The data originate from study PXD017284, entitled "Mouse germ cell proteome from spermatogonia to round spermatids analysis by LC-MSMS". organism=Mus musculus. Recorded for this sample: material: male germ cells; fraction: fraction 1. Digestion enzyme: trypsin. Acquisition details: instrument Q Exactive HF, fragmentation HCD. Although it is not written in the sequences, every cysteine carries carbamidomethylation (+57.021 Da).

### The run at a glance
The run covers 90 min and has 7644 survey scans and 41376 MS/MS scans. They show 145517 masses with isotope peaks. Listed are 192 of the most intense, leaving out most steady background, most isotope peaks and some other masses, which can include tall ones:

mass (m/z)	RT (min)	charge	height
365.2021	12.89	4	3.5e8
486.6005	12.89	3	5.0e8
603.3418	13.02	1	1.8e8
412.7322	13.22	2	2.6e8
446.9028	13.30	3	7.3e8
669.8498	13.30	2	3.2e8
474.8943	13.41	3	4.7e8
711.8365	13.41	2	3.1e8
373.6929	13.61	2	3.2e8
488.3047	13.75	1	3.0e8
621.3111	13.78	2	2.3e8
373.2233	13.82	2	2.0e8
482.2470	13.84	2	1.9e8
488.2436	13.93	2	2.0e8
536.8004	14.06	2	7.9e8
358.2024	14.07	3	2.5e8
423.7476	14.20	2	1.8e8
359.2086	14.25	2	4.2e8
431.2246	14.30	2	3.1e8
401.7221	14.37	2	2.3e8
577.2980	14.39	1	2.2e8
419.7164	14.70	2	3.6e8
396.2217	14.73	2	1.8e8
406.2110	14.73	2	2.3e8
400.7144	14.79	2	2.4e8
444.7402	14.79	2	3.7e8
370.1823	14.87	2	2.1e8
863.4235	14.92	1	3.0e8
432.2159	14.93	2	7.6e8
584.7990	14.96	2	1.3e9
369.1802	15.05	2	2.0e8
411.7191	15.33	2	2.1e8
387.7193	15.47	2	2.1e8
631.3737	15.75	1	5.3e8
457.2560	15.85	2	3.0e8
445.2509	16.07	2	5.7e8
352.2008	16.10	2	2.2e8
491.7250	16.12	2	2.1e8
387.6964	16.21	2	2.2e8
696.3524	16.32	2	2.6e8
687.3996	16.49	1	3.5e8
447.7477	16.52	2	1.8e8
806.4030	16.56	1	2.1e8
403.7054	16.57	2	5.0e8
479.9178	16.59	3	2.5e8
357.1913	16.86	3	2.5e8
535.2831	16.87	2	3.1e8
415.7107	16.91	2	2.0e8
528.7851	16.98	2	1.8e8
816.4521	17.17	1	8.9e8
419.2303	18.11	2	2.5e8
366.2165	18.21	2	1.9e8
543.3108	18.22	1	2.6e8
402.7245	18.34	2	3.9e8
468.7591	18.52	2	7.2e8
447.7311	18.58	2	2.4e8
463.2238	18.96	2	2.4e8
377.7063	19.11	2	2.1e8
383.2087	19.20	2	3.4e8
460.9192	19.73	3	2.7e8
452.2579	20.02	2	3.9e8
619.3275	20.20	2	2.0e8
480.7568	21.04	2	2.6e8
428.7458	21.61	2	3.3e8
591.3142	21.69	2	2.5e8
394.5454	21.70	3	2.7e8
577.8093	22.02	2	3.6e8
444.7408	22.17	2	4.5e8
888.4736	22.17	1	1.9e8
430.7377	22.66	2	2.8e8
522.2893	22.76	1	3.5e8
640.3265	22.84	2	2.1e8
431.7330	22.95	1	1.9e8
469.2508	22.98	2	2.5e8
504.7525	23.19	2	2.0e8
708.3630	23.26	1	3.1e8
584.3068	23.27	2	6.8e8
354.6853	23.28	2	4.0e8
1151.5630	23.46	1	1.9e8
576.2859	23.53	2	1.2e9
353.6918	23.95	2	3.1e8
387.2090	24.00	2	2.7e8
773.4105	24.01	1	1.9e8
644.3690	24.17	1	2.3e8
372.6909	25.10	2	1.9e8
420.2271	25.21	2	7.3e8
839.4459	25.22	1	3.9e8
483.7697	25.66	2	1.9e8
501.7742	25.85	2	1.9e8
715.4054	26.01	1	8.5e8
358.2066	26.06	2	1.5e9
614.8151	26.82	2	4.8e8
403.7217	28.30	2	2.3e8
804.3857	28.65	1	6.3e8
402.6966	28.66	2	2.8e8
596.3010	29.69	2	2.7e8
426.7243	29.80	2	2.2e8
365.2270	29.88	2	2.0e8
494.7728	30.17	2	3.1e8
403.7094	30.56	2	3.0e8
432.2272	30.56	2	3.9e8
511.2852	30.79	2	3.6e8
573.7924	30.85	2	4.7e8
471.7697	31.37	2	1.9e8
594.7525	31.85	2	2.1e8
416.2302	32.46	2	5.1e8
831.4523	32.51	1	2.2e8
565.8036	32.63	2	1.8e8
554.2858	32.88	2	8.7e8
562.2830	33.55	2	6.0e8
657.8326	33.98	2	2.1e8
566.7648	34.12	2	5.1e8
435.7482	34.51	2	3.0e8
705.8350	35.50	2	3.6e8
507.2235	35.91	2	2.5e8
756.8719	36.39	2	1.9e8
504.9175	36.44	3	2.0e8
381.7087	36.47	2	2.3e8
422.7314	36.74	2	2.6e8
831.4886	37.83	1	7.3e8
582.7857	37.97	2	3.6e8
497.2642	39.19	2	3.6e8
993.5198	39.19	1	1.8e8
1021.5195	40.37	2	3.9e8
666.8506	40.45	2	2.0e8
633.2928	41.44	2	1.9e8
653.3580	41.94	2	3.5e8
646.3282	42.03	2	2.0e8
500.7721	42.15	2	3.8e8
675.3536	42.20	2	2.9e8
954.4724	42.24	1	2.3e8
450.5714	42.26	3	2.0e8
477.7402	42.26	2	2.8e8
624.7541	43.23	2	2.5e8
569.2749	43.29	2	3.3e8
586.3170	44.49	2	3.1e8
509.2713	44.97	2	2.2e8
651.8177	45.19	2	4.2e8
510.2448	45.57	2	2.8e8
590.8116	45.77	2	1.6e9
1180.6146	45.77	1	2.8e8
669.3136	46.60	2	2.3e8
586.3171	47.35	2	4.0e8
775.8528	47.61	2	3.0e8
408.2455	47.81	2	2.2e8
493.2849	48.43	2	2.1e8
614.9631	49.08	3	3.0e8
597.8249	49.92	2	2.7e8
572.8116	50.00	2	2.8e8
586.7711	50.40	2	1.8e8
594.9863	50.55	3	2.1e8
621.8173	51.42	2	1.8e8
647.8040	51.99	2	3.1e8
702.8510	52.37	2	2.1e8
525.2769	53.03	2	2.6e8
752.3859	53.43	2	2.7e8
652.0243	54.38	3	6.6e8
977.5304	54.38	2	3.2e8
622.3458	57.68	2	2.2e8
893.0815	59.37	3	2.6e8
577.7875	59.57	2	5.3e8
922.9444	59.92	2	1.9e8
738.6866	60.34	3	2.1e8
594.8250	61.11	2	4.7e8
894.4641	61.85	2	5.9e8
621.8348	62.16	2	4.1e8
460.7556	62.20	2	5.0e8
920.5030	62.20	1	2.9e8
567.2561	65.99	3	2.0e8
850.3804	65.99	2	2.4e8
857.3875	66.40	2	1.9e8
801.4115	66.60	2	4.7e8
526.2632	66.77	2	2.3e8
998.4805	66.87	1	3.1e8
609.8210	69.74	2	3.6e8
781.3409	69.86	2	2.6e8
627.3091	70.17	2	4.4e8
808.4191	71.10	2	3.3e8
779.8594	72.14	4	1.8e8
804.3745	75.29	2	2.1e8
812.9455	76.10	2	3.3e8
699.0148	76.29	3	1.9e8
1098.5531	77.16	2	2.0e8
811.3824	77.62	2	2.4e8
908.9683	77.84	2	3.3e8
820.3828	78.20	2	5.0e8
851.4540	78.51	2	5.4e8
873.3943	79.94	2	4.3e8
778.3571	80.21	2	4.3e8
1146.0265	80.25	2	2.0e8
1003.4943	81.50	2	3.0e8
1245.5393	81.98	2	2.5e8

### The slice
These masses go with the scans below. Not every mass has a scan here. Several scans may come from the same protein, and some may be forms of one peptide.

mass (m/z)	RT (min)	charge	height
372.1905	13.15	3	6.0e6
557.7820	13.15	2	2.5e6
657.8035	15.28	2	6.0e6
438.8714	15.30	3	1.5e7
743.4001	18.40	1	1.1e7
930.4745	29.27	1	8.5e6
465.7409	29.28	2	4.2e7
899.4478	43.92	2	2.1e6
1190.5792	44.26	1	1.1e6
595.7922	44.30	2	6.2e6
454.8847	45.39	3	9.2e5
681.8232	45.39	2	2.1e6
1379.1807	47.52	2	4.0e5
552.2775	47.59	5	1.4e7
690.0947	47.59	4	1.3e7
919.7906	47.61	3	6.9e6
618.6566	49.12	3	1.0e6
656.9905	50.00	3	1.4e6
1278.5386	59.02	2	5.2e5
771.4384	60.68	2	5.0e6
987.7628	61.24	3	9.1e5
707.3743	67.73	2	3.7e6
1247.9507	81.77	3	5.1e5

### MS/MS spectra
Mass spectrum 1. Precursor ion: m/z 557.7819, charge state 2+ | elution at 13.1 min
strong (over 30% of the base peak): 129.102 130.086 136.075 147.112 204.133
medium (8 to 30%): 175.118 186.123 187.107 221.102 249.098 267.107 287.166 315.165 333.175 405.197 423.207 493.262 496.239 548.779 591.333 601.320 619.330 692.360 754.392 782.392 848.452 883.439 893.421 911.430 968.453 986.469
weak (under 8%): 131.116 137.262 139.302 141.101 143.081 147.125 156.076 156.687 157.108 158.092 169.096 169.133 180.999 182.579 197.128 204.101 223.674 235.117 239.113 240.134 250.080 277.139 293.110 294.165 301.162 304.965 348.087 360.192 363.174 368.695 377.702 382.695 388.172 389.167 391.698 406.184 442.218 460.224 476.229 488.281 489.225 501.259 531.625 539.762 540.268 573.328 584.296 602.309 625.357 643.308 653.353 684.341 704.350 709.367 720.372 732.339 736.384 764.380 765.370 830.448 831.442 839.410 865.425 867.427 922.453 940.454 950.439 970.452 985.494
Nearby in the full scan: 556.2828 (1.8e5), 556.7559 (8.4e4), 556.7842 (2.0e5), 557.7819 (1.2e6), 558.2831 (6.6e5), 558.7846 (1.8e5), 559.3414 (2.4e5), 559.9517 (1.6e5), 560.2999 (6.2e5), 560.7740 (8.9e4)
Peak assignments: y1 +K (147.112); y2 +G (204.133); y3 +E (333.175); y4 +Y (496.239); y6 +PV (692.360); y7 +R (848.452); y8(2+) +H (493.262); b2 +EH (267.107); b3 +R (423.207); b5 +PV (619.330); b6 +Y (782.392); b6(2+) (391.698); b7 +E (911.430); b8 +G (968.453); y1-H2O (129.102); y1-NH3 (130.086); y2-H2O (186.123); y2-NH3 (187.107); y3-H2O (315.165); y7-H2O (830.448); y7-NH3 (831.442); b2-H2O (249.098); b3-H2O (405.197); b3-NH3 (406.184); b5-H2O (601.320); b5-NH3 (602.309); b5-H2O(2+) (301.162); b6-H2O (764.380); b6-NH3 (765.370); b6-H2O(2+) (382.695); b7-H2O (893.421); b8-H2O (950.439); a2 (239.113); a5 (591.333); a6 (754.392); a7 (883.439); a8 (940.454); parent-H2O(2+) (548.779); internal PV-CO (169.133); internal PV (197.128); internal YE (293.110); internal HR (294.165); internal PVY (360.192); immonium Y (136.075)
First choice: EHRPVYEGK (99%)

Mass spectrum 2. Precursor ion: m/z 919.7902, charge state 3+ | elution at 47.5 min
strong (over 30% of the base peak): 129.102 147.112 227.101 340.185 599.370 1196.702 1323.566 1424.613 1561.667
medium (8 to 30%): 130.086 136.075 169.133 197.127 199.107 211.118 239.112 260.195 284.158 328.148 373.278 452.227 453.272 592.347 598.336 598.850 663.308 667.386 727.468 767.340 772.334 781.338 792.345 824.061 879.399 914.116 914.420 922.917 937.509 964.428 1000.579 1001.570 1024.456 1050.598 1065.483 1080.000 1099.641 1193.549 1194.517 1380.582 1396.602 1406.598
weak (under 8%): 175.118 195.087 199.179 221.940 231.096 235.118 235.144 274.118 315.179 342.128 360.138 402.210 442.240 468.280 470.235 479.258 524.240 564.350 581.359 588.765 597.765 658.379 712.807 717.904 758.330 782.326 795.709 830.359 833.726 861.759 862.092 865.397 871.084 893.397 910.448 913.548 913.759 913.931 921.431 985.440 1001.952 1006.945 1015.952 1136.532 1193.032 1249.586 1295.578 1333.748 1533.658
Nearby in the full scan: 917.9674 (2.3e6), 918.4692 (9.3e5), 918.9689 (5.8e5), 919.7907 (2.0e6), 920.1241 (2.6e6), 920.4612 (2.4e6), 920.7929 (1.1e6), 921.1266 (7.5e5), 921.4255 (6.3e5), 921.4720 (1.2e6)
Peak assignments: y1 +K (147.112); y2 +I (260.195); y3 +I (373.278); y5 +PE (599.370); y6 +K (727.468); y7 +W (913.548); y8 +S (1000.579); y9 +V (1099.641); y10 +P (1196.702); y10(2+) (598.850); y11 +H (1333.748); y11(2+) (667.386); y12(2+) +T (717.904); b5 (663.308); b6 +E (792.345); b7 +T (893.397); b8 +A (964.428); b9 +T (1065.483); b10 +E (1194.517); b10(2+) (597.765); b11 +E (1323.566); b12 +T (1424.613); b12(2+) (712.807); b13 +H (1561.667); b13(2+) (781.338); b15(2+) +PV (879.399); b16(2+) +S (922.917); b17(2+) +W (1015.952); b18(2+) +K (1080.000); b20(2+) +PE (1193.032); b21(2+) +I (1249.586); y1-H2O (129.102); y1-NH3 (130.086); y5-H2O (581.359); y11-H2O(2+) (658.379); b3-NH3 (402.210); b9-H2O(2+) (524.240); b10-H2O(2+) (588.765); b12-H2O (1406.598); b13-H2O(2+) (772.334); b17-H2O(2+) (1006.945); a2 (235.144); a7 (865.397); parent-NH3(3+) (914.116); internal PV-CO (169.133); internal PV (197.127); internal PE-CO (199.107); internal TH-CO (211.118); internal PE (227.101); internal ET (231.096); internal HP (235.118); internal TH (239.112); internal SW (274.118); internal PVS (284.158); internal WK (315.179); internal PEI (340.185); internal TEE-H2O (342.128); internal TEE (360.138); internal PEII (453.272); internal KPEI (468.280); internal PVSW (470.235); internal PVSWK (598.336); immonium Y (136.075)
First choice: VYREDETATEETHPVSWKPEIIK (99%)

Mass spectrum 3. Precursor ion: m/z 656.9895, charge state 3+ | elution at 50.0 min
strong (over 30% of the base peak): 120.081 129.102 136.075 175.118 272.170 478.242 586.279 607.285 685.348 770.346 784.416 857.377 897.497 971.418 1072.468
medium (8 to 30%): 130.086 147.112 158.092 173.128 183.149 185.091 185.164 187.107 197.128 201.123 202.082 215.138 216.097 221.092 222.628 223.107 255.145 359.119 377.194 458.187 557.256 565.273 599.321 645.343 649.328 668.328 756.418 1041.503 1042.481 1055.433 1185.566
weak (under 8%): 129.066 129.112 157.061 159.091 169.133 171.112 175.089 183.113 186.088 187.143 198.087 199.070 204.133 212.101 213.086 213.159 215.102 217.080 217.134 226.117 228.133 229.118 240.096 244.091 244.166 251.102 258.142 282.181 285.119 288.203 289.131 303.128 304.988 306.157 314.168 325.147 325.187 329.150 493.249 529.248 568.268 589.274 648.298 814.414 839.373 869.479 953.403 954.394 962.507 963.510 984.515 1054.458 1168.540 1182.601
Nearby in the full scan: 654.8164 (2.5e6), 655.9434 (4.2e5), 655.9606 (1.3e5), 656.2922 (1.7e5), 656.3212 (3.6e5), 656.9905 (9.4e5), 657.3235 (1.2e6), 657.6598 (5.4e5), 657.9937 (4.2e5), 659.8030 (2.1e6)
Peak assignments: y1 +R (175.118); y2 +M (306.157); y3 +A (377.194); y4 +T (478.242); y5 +E (607.285); y6 +Y (770.346); y7 +S (857.377); y8 +N (971.418); y9 +T (1072.468); b5 (586.279); b6 +V (685.348); b7 +V (784.416); b8 +I (897.497); y1-NH3 (158.092); y2-NH3 (289.131); y5-H2O (589.274); y7-H2O (839.373); y8-H2O (953.403); y8-NH3 (954.394); y9-H2O (1054.458); y9-NH3 (1055.433); b3-H2O (325.187); b5-H2O (568.268); b11-NH3 (1182.601); a7 (756.418); internal VI-CO (185.164); internal VD-CO (187.107); internal IT-CO (187.143); internal IT-H2O (197.128); internal TN-H2O (198.087); internal NS (202.082); internal VI (213.159); internal VD (215.102); internal IT (215.138); internal TN (216.097); internal SY-CO (223.107); internal DQ (244.091); internal SY (251.102); internal TNS-H2O (285.119); internal TNS (303.128); internal DVV (314.168); internal DQD (359.119); internal VDQD (458.187); immonium R (129.112); immonium Y (136.075)
First choice: KVDQDVVITNSYETAMR (99%)

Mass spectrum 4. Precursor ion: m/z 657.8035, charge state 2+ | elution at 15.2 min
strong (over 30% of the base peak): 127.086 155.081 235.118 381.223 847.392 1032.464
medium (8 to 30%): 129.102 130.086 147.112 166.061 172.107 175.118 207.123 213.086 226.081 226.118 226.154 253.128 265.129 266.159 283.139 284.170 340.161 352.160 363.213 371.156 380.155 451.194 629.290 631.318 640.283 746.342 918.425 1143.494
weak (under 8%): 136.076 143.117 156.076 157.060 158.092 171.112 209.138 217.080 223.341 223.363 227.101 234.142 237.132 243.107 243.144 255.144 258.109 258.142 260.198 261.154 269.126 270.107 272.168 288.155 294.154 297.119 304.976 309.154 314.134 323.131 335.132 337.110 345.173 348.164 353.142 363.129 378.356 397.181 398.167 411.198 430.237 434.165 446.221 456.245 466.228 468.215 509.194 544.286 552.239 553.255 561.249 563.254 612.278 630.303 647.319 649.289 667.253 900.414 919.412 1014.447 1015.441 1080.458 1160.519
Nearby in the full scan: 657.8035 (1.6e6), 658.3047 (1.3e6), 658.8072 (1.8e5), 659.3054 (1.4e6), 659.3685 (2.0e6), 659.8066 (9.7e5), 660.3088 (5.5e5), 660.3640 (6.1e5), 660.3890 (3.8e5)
Peak assignments: y1 +K (147.112); y2 +H (284.170); y3 +P (381.223); y4 +Y (544.286); y5 +S (631.318); y6 +D (746.342); y7 +T (847.392); y8 +A (918.425); y9 +N (1032.464); y10 +Q (1160.519); y11(2+) +P (629.290); b2 +GP (155.081); b3 +Q (283.139); b4 +N (397.181); b5 +A (468.215); y1-H2O (129.102); y1-NH3 (130.086); y2-H2O (266.159); y3-H2O (363.213); y8-H2O (900.414); y9-H2O (1014.447); y9-NH3 (1015.441); y10-NH3 (1143.494); b3-H2O (265.129); b4-NH3 (380.155); b5-NH3 (451.194); b6-NH3 (552.239); a2 (127.086); a3 (255.144); parent-NH3(2+) (649.289); internal PH-CO (207.123); internal TD (217.080); internal PQ (226.118); internal PH (235.118); internal QN (243.107); internal PQN (340.161); internal PQNA (411.198); immonium Y (136.076)
First choice: GPQNATDSYPHK (99%)

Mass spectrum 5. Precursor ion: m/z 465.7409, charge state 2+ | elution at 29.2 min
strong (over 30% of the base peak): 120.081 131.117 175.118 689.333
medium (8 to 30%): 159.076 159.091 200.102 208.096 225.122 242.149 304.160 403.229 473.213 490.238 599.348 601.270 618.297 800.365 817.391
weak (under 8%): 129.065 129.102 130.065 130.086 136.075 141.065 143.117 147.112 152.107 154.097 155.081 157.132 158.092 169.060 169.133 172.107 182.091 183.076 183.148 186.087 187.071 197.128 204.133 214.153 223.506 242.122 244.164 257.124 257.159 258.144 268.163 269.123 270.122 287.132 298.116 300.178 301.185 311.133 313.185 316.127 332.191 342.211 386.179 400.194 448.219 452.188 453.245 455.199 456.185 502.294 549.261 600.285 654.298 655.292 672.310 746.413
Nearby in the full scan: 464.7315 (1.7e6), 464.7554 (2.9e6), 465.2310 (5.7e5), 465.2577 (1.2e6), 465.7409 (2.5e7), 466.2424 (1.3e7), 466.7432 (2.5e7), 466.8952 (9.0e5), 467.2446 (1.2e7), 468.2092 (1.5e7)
Peak assignments: y1 +R (175.118); y2 +E (304.160); y3 +W (490.238); y4 +Q (618.297); y5 +A (689.333); y6 +Q (817.391); b2 +LQ (242.149); b3 +A (313.185); y1-NH3 (158.092); y2-NH3 (287.132); y3-NH3 (473.213); y4-H2O (600.285); y4-NH3 (601.270); y5-NH3 (672.310); y6-NH3 (800.365); y6-H2O(2+) (400.194); b2-NH3 (225.122); a2 (214.153); internal QA-CO (172.107); internal QA (200.102); internal WE-H2O (298.116); internal WE (316.127); internal AQW (386.179); immonium W (159.091)
First choice: LQAQWER (99%)

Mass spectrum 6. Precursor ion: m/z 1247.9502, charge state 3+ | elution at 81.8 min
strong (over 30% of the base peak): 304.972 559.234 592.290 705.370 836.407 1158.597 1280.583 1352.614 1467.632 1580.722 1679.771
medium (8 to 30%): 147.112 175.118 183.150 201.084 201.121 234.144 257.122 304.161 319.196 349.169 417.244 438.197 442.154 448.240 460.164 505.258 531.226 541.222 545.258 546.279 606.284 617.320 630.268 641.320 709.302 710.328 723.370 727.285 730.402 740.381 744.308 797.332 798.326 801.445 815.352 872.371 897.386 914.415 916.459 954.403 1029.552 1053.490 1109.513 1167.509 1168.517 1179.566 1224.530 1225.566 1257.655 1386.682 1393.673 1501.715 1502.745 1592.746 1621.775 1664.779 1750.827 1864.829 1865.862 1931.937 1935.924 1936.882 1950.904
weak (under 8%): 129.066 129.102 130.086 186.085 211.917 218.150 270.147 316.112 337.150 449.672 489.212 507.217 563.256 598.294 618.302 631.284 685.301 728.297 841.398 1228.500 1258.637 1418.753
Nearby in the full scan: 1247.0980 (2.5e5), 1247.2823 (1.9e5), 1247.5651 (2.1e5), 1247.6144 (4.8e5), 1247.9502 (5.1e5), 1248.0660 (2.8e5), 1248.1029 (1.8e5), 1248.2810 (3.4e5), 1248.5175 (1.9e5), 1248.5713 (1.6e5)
Peak assignments: y1 +R (175.118); y2 +E (304.161); y3 +I (417.244); y4 +E (546.279); y5 +A (617.320); y6 +L (730.402); y7 +A (801.445); y8 +D (916.459); y9 +L (1029.552); y10 +E (1158.597); y11 +V (1257.655); y12 +E (1386.682); y13 +D (1501.715); y14 +Y (1664.779); y17 +GPI (1931.937); b6 (641.320); b7 +V (740.381); b17 (1865.862); b3-NH3 (337.150); b4-NH3 (438.197); b7-NH3 (723.370)
First choice: QPQTSVVQNQQQVSQQGPIYDEVELDALAEIER with an M+2 precursor (90%)

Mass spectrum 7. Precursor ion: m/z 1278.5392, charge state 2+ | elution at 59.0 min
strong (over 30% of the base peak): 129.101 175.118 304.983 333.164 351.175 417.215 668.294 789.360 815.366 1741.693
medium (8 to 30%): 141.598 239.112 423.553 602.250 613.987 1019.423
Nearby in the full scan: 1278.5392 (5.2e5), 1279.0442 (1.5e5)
Peak assignments: y1 +R (175.118); y3 +QN (417.215); y6 +AWD (789.360); y8 +DD (1019.423); y15 (1741.693); b3 +NVH (351.175); b6 +TTD (668.294); b7 +F (815.366); b3-H2O (333.164); internal HT (239.112)
First choice: NVHTTDFPGNYAGYDDAWDQNR (90%)

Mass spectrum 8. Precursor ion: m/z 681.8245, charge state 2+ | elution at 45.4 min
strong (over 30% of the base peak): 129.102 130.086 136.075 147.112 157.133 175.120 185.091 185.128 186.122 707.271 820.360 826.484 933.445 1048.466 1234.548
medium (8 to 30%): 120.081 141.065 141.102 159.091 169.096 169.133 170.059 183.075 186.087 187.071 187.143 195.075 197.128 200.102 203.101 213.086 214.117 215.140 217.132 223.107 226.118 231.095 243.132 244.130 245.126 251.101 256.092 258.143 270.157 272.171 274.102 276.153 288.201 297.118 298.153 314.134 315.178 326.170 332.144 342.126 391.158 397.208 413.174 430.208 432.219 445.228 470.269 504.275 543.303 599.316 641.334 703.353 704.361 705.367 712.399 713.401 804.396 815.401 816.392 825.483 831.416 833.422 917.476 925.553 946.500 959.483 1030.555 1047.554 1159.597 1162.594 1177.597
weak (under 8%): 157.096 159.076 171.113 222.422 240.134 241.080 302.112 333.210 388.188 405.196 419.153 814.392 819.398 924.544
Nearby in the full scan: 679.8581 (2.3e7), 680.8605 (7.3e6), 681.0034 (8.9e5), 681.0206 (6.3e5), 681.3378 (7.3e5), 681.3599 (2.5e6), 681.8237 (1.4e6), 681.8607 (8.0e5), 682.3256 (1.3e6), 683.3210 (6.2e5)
Peak assignments: y1 +R (175.120); y3 +QE (432.219); y5 +CD (707.271); y6 +I (820.360); y7 +L (933.445); y8 +D (1048.466); y9 +W (1234.548); b2 +KW (315.178); b3 +D (430.208); b4 +L (543.303); b6 +IC (816.392); b2-NH3 (298.153); b3-NH3 (413.174); immonium W (159.091)
First choice: KWDLICDQER (99%)

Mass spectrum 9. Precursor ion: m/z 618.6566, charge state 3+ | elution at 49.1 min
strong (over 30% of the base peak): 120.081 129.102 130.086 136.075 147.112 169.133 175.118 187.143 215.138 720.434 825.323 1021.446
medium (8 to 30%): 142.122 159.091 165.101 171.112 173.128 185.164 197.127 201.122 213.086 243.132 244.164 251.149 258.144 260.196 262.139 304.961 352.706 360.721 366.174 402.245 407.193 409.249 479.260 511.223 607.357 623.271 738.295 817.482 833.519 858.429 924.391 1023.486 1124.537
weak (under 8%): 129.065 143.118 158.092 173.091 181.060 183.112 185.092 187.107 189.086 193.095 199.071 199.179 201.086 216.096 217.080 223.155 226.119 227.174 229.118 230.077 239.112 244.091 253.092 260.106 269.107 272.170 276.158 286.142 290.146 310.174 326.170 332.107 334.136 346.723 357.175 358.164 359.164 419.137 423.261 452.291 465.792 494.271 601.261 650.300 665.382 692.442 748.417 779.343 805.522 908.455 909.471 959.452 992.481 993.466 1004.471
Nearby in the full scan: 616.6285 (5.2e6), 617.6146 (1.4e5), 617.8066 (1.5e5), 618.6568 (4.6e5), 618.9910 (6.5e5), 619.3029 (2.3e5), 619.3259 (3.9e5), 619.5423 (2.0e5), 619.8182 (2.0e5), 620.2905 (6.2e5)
Peak assignments: y1 +K (147.112); y2 +E (276.158); y3 +M (407.193); y5 +SE (623.271); y6 +N(deam) (738.295); y7 +S (825.323); y8 +V (924.391); y9 +P (1021.446); y9(2+) (511.223); b4 (494.271); b5 +L (607.357); b6 +L (720.434); b6(2+) (360.721); b7 +I (833.519); b8(2+) +P (465.792); y1-H2O (129.102); y1-NH3 (130.086); y2-H2O (258.144); y4-NH3(2+) (260.106); a6 (692.442); a7 (805.522); internal N(deam)SE (332.107); internal DHL (366.174); internal SN(deam)SE (419.137); internal DHLL (479.260)
First choice: LKDHLLIPVSN(deam)SEMEK (99%)

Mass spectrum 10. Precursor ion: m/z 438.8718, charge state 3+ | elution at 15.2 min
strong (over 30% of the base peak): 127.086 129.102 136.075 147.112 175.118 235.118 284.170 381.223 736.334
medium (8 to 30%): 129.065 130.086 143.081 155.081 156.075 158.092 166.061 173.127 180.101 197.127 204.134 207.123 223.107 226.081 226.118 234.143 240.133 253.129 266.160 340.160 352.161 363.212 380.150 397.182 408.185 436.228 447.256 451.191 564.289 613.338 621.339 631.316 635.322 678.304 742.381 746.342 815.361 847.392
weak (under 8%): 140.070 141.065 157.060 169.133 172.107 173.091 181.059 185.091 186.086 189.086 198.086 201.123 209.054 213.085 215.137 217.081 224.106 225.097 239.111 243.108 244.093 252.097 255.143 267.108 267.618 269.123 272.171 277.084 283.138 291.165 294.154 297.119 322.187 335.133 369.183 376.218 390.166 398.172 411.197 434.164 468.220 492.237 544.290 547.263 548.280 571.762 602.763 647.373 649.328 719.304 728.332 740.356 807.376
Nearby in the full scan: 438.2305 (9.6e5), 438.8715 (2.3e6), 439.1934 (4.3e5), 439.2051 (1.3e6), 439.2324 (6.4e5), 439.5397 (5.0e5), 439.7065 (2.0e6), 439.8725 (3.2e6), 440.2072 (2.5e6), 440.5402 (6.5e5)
The same neutral mass as scan 4, in a different charge state and at about the same time. Recurring here: scan 4's b5, y1, y2, y3, y4, y5, y6 and y7.
Peak assignments: y1 +K (147.112); y2 +H (284.170); y3 +P (381.223); y4 +Y (544.290); y5 +S (631.316); y6 +D (746.342); y7 +T (847.392); b2 +GP (155.081); b3 +Q (283.138); b4 +N (397.182); b5 +A (468.220); y1-H2O (129.102); y1-NH3 (130.086); y2-H2O (266.160); y3-H2O (363.212); y6-H2O (728.332); y10-H2O(2+) (571.762); b4-NH3 (380.150); b5-NH3 (451.191); a2 (127.086); a3 (255.143); internal PQN (340.160); internal PQNA (411.197); immonium Y (136.075)
First choice: GPQNATDSYPHK (99%)

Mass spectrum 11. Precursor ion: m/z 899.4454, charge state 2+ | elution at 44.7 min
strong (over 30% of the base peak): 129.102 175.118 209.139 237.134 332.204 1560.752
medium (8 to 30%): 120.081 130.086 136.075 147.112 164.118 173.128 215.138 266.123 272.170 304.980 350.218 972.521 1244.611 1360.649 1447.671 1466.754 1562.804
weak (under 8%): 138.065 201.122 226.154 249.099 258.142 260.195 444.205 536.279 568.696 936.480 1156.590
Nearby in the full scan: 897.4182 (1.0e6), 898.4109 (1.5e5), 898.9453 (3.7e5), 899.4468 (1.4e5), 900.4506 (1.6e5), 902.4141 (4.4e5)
Peak assignments: y1 +R (175.118); y4 +VFD (536.279); y8 (972.521); y12 (1360.649); y13 +S (1447.671); y14 +I (1560.752); b2 +HV (237.134); b3 +I (350.218); b3-H2O (332.204); a2 (209.139); internal IS-CO (173.128); internal IS (201.122); internal ISG (258.142); immonium F (120.081)
First choice: HVISGSEDHSLVVFDR with an M+1 precursor (90%)

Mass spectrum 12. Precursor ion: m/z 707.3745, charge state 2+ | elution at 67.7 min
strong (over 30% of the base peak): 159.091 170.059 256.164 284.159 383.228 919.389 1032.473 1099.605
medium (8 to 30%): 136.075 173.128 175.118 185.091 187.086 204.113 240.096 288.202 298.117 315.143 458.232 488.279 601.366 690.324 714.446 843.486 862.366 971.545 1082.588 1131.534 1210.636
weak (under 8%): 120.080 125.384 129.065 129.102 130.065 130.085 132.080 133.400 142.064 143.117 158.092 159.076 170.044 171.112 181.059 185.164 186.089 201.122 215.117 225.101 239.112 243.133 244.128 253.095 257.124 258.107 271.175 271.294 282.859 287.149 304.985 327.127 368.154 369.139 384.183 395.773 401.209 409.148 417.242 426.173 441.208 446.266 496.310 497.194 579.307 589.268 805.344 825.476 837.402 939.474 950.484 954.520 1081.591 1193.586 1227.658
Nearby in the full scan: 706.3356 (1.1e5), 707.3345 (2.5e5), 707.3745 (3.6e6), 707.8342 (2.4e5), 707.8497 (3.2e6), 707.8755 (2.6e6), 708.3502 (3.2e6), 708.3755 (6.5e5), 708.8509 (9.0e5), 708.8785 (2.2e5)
Peak assignments: y1 +R (175.118); y2 +L (288.202); y3 +E (417.242); y4 +A (488.279); y5 +I (601.366); y6 +L (714.446); y7 +E (843.486); y8 +Q (971.545); y9 +Q (1099.605); y10 +Q (1227.658); b2 +WQ (315.143); y1-NH3 (158.092); y2-NH3 (271.175); y7-H2O (825.476); y8-NH3 (954.520); y9-H2O (1081.591); y9-NH3 (1082.588); y10-NH3 (1210.636); b2-NH3 (298.117); b3-NH3 (426.173); a2 (287.149); immonium W (159.091)
First choice: WQQQELIAELR (99%)

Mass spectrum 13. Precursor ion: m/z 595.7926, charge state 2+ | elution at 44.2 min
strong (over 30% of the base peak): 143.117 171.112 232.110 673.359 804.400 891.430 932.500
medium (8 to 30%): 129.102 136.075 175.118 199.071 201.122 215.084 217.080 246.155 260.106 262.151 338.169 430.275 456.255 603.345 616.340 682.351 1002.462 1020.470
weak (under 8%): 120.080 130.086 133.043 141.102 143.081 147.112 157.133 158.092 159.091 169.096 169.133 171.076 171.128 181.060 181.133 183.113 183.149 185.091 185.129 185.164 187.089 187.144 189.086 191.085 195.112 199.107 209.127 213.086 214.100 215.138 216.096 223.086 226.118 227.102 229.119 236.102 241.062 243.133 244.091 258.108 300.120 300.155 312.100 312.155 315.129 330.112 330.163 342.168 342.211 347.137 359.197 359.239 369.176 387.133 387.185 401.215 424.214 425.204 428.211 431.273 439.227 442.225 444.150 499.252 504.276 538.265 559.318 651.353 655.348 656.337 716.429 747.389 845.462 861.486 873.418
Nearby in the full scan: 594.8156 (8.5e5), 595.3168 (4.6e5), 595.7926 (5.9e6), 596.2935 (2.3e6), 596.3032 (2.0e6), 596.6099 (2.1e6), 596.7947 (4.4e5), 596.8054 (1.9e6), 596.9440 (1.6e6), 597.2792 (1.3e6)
Peak assignments: y1 +R (175.118); y2 +A (246.155); y3 +L (359.239); y4 +A (430.275); y5 +E (559.318); y6 +G (616.340); y7 +G (673.359); y8 +M (804.400); y9 +S (891.430); y10 +E (1020.470); b2 +GL (171.112); b3 +E (300.155); b4 +S (387.185); y1-NH3 (158.092); y3-NH3 (342.211); y7-H2O (655.348); y7-NH3 (656.337); y9-H2O (873.418); y10-H2O (1002.462); b4-H2O (369.176); a2 (143.117); internal AL-CO (157.133); internal AL (185.129); internal ES-CO (189.086); internal ES-H2O (199.071); internal LE-CO (215.138); internal ES (217.080); internal LE (243.133); internal GGE (244.091); internal GEA (258.108); internal LES-H2O (312.155); internal GGEA (315.129); internal LES (330.163)
First choice: GLESMGGEALAR (99%)

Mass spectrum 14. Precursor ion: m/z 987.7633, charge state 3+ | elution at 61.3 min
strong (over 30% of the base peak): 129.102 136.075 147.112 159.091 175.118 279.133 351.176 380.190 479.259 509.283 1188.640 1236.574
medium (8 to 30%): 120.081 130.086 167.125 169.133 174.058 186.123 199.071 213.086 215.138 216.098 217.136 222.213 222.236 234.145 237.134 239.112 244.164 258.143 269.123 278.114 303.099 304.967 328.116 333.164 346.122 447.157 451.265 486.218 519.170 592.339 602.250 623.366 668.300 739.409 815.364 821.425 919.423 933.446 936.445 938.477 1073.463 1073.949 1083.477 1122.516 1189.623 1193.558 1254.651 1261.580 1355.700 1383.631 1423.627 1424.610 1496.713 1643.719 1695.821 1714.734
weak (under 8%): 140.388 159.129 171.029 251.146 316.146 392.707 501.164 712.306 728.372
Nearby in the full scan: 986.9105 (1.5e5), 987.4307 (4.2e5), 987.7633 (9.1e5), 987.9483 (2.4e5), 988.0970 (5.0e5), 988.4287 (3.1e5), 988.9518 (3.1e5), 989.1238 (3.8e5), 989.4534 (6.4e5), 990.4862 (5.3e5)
Peak assignments: y1 +K (147.112); y6 (821.425); y7 +D (936.445); y8 +W (1122.516); y9 +A (1193.558); y11 +DD (1423.627); y11(2+) (712.306); y13 +GY (1643.719); y14 +A (1714.734); y18(2+) (1073.463); b3 +NVH (351.176); b6 +TTD (668.300); b7 +F (815.364); b10 +PGN (1083.477); y1-H2O (129.102); y1-NH3 (130.086); y2-H2O (258.143); y7-NH3 (919.423); b3-H2O (333.164); a2 (186.123); internal PGN (269.123); immonium F (120.081); immonium Y (136.075); immonium W (159.091)
First choice: NVHTTDFPGNYAGYDDAWDQNRFEK with an M+1 precursor (99%)

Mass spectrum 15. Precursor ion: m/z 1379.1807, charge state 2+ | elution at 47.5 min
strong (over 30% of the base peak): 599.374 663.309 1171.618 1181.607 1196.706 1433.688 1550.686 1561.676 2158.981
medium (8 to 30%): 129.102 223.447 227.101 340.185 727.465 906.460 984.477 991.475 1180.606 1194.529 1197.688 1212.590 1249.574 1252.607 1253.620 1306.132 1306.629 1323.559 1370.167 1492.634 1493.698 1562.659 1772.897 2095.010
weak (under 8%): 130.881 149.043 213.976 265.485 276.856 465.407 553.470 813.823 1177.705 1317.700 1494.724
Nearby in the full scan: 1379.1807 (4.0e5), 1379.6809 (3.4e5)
Same neutral mass as scan 2, in a different charge state and at about the same time. Shared peaks include that scan's b5, b10, b11, b13, b21(2+), y5, y6 and y10.
Peak assignments: y5 (599.374); y6 +K (727.465); y10 (1196.706); b5 (663.309); b10 (1194.529); b11 +E (1323.559); b13 +TH (1561.676); b18 (2158.981); b21(2+) +PEI (1249.574); b22(2+) +I (1306.132); y1-H2O (129.102); parent-H2O(2+) (1370.167); internal PE (227.101); internal PEI (340.185); b22(2+) M+1 (1306.629)
First choice: VYREDETATEETHPVSWKPEIIK (90%)

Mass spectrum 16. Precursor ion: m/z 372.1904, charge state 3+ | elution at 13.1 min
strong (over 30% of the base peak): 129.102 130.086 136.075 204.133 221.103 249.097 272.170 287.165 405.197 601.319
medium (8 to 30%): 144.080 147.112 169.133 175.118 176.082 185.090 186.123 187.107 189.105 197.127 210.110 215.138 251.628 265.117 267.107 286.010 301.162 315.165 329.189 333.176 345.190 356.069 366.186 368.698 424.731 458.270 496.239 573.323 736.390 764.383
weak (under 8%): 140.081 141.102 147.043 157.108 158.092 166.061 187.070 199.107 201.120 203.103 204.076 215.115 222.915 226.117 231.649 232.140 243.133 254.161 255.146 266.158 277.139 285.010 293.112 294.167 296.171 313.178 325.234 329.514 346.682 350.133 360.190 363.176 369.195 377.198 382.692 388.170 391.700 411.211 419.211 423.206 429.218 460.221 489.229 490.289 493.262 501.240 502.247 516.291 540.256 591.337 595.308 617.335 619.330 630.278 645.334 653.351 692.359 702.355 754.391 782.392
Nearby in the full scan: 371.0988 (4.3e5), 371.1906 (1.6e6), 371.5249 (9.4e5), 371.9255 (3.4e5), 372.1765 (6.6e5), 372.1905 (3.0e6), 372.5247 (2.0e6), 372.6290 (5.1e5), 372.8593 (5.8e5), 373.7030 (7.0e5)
The same neutral mass as scan 1, at another charge and at about the same time. The peaks in common include that scan's b6, b6(2+), y1, y2, y3, y4, y6 and y8(2+).
Peak assignments: y1 +K (147.112); y2 +G (204.133); y3 +E (333.176); y4 +Y (496.239); y5 +V (595.308); y6 +P (692.359); y6(2+) (346.682); y7(2+) +R (424.731); y8(2+) +H (493.262); b2 +EH (267.107); b3 +R (423.206); b5 +PV (619.330); b6 +Y (782.392); b6(2+) (391.700); y1-H2O (129.102); y1-NH3 (130.086); y2-H2O (186.123); y2-NH3 (187.107); y3-H2O (315.165); b2-H2O (249.097); b3-H2O (405.197); b3-H2O(2+) (203.103); b4-H2O (502.247); b4-H2O(2+) (251.628); b5-H2O (601.319); b5-H2O(2+) (301.162); b6-H2O (764.383); b6-H2O(2+) (382.692); a5 (591.337); a6 (754.391); parent-H2O(3+) (366.186); internal PV-CO (169.133); internal EG (187.070); internal PV (197.127); internal RP (254.161); internal YE-CO (265.117); internal YE (293.112); internal HR (294.167); internal YEG (350.133); internal PVY (360.190); internal PVYE (489.229); internal HRPV (490.289); internal RPVY (516.291); immonium Y (136.075)
First choice: EHRPVYEGK (99%)

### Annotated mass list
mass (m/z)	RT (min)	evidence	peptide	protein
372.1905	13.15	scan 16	EHRPVYEGK	Fmnl3
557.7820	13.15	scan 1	EHRPVYEGK	Fmnl3
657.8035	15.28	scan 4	GPQNATDSYPHK	Plrg1
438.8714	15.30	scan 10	GPQNATDSYPHK	Plrg1
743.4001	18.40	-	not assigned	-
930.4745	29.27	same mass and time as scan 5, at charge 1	LQAQWER	Sptbn2
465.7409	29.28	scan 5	LQAQWER	Sptbn2
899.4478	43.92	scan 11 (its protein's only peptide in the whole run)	HVISGSEDHSLVVFDR with an M+1 precursor	Fbxw9 (rests on one peptide)
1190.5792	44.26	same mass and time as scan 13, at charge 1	GLESMGGEALAR	Fmnl3
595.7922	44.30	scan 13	GLESMGGEALAR	Fmnl3
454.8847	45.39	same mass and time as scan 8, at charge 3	KWDLICDQER	Fmnl3
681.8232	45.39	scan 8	KWDLICDQER	Fmnl3
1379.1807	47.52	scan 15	VYREDETATEETHPVSWKPEIIK	Plrg1
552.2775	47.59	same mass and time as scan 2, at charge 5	VYREDETATEETHPVSWKPEIIK	Plrg1
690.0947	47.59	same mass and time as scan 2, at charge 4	VYREDETATEETHPVSWKPEIIK	Plrg1
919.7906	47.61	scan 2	VYREDETATEETHPVSWKPEIIK	Plrg1
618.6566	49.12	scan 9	LKDHLLIPVSN(deam)SEMEK	Ddah1
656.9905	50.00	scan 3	KVDQDVVITNSYETAMR	Nipbl
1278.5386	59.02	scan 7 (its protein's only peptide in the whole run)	NVHTTDFPGNYAGYDDAWDQNR	Polr1c (rests on one peptide)
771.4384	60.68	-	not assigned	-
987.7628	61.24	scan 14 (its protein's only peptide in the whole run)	NVHTTDFPGNYAGYDDAWDQNRFEK with an M+1 precursor	Polr1c (rests on one peptide)
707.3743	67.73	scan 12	WQQQELIAELR	Fmnl3
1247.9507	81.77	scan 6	QPQTSVVQNQQQVSQQGPIYDEVELDALAEIER with an M+2 precursor	Nipbl

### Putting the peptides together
- Scans 1, 8, 12, 13 and 16: 4 peptides of Formin-like protein 3 (Fmnl3, Q6ZPF4). These scans cover residues 63-72, 477-488, 965-975 and 981-989 of its 1028 residues.
- Scans 2, 4, 10 and 15: 2 peptides of Pleiotropic regulator 1 (Plrg1, Q922V4). These scans cover residues 69-80 and 487-509 of its 513 residues.
- Scans 3 and 6: 2 peptides of Nipped-B-like protein (Nipbl, Q6KCD5). These scans cover residues 447-479 and 1514-1530 of its 2798 residues.
- Scans 7 and 14: 2 peptides of DNA-directed RNA polymerases I and III subunit RPAC1 (Polr1c, P52432). These scans cover residues 23-47 of its 346 residues.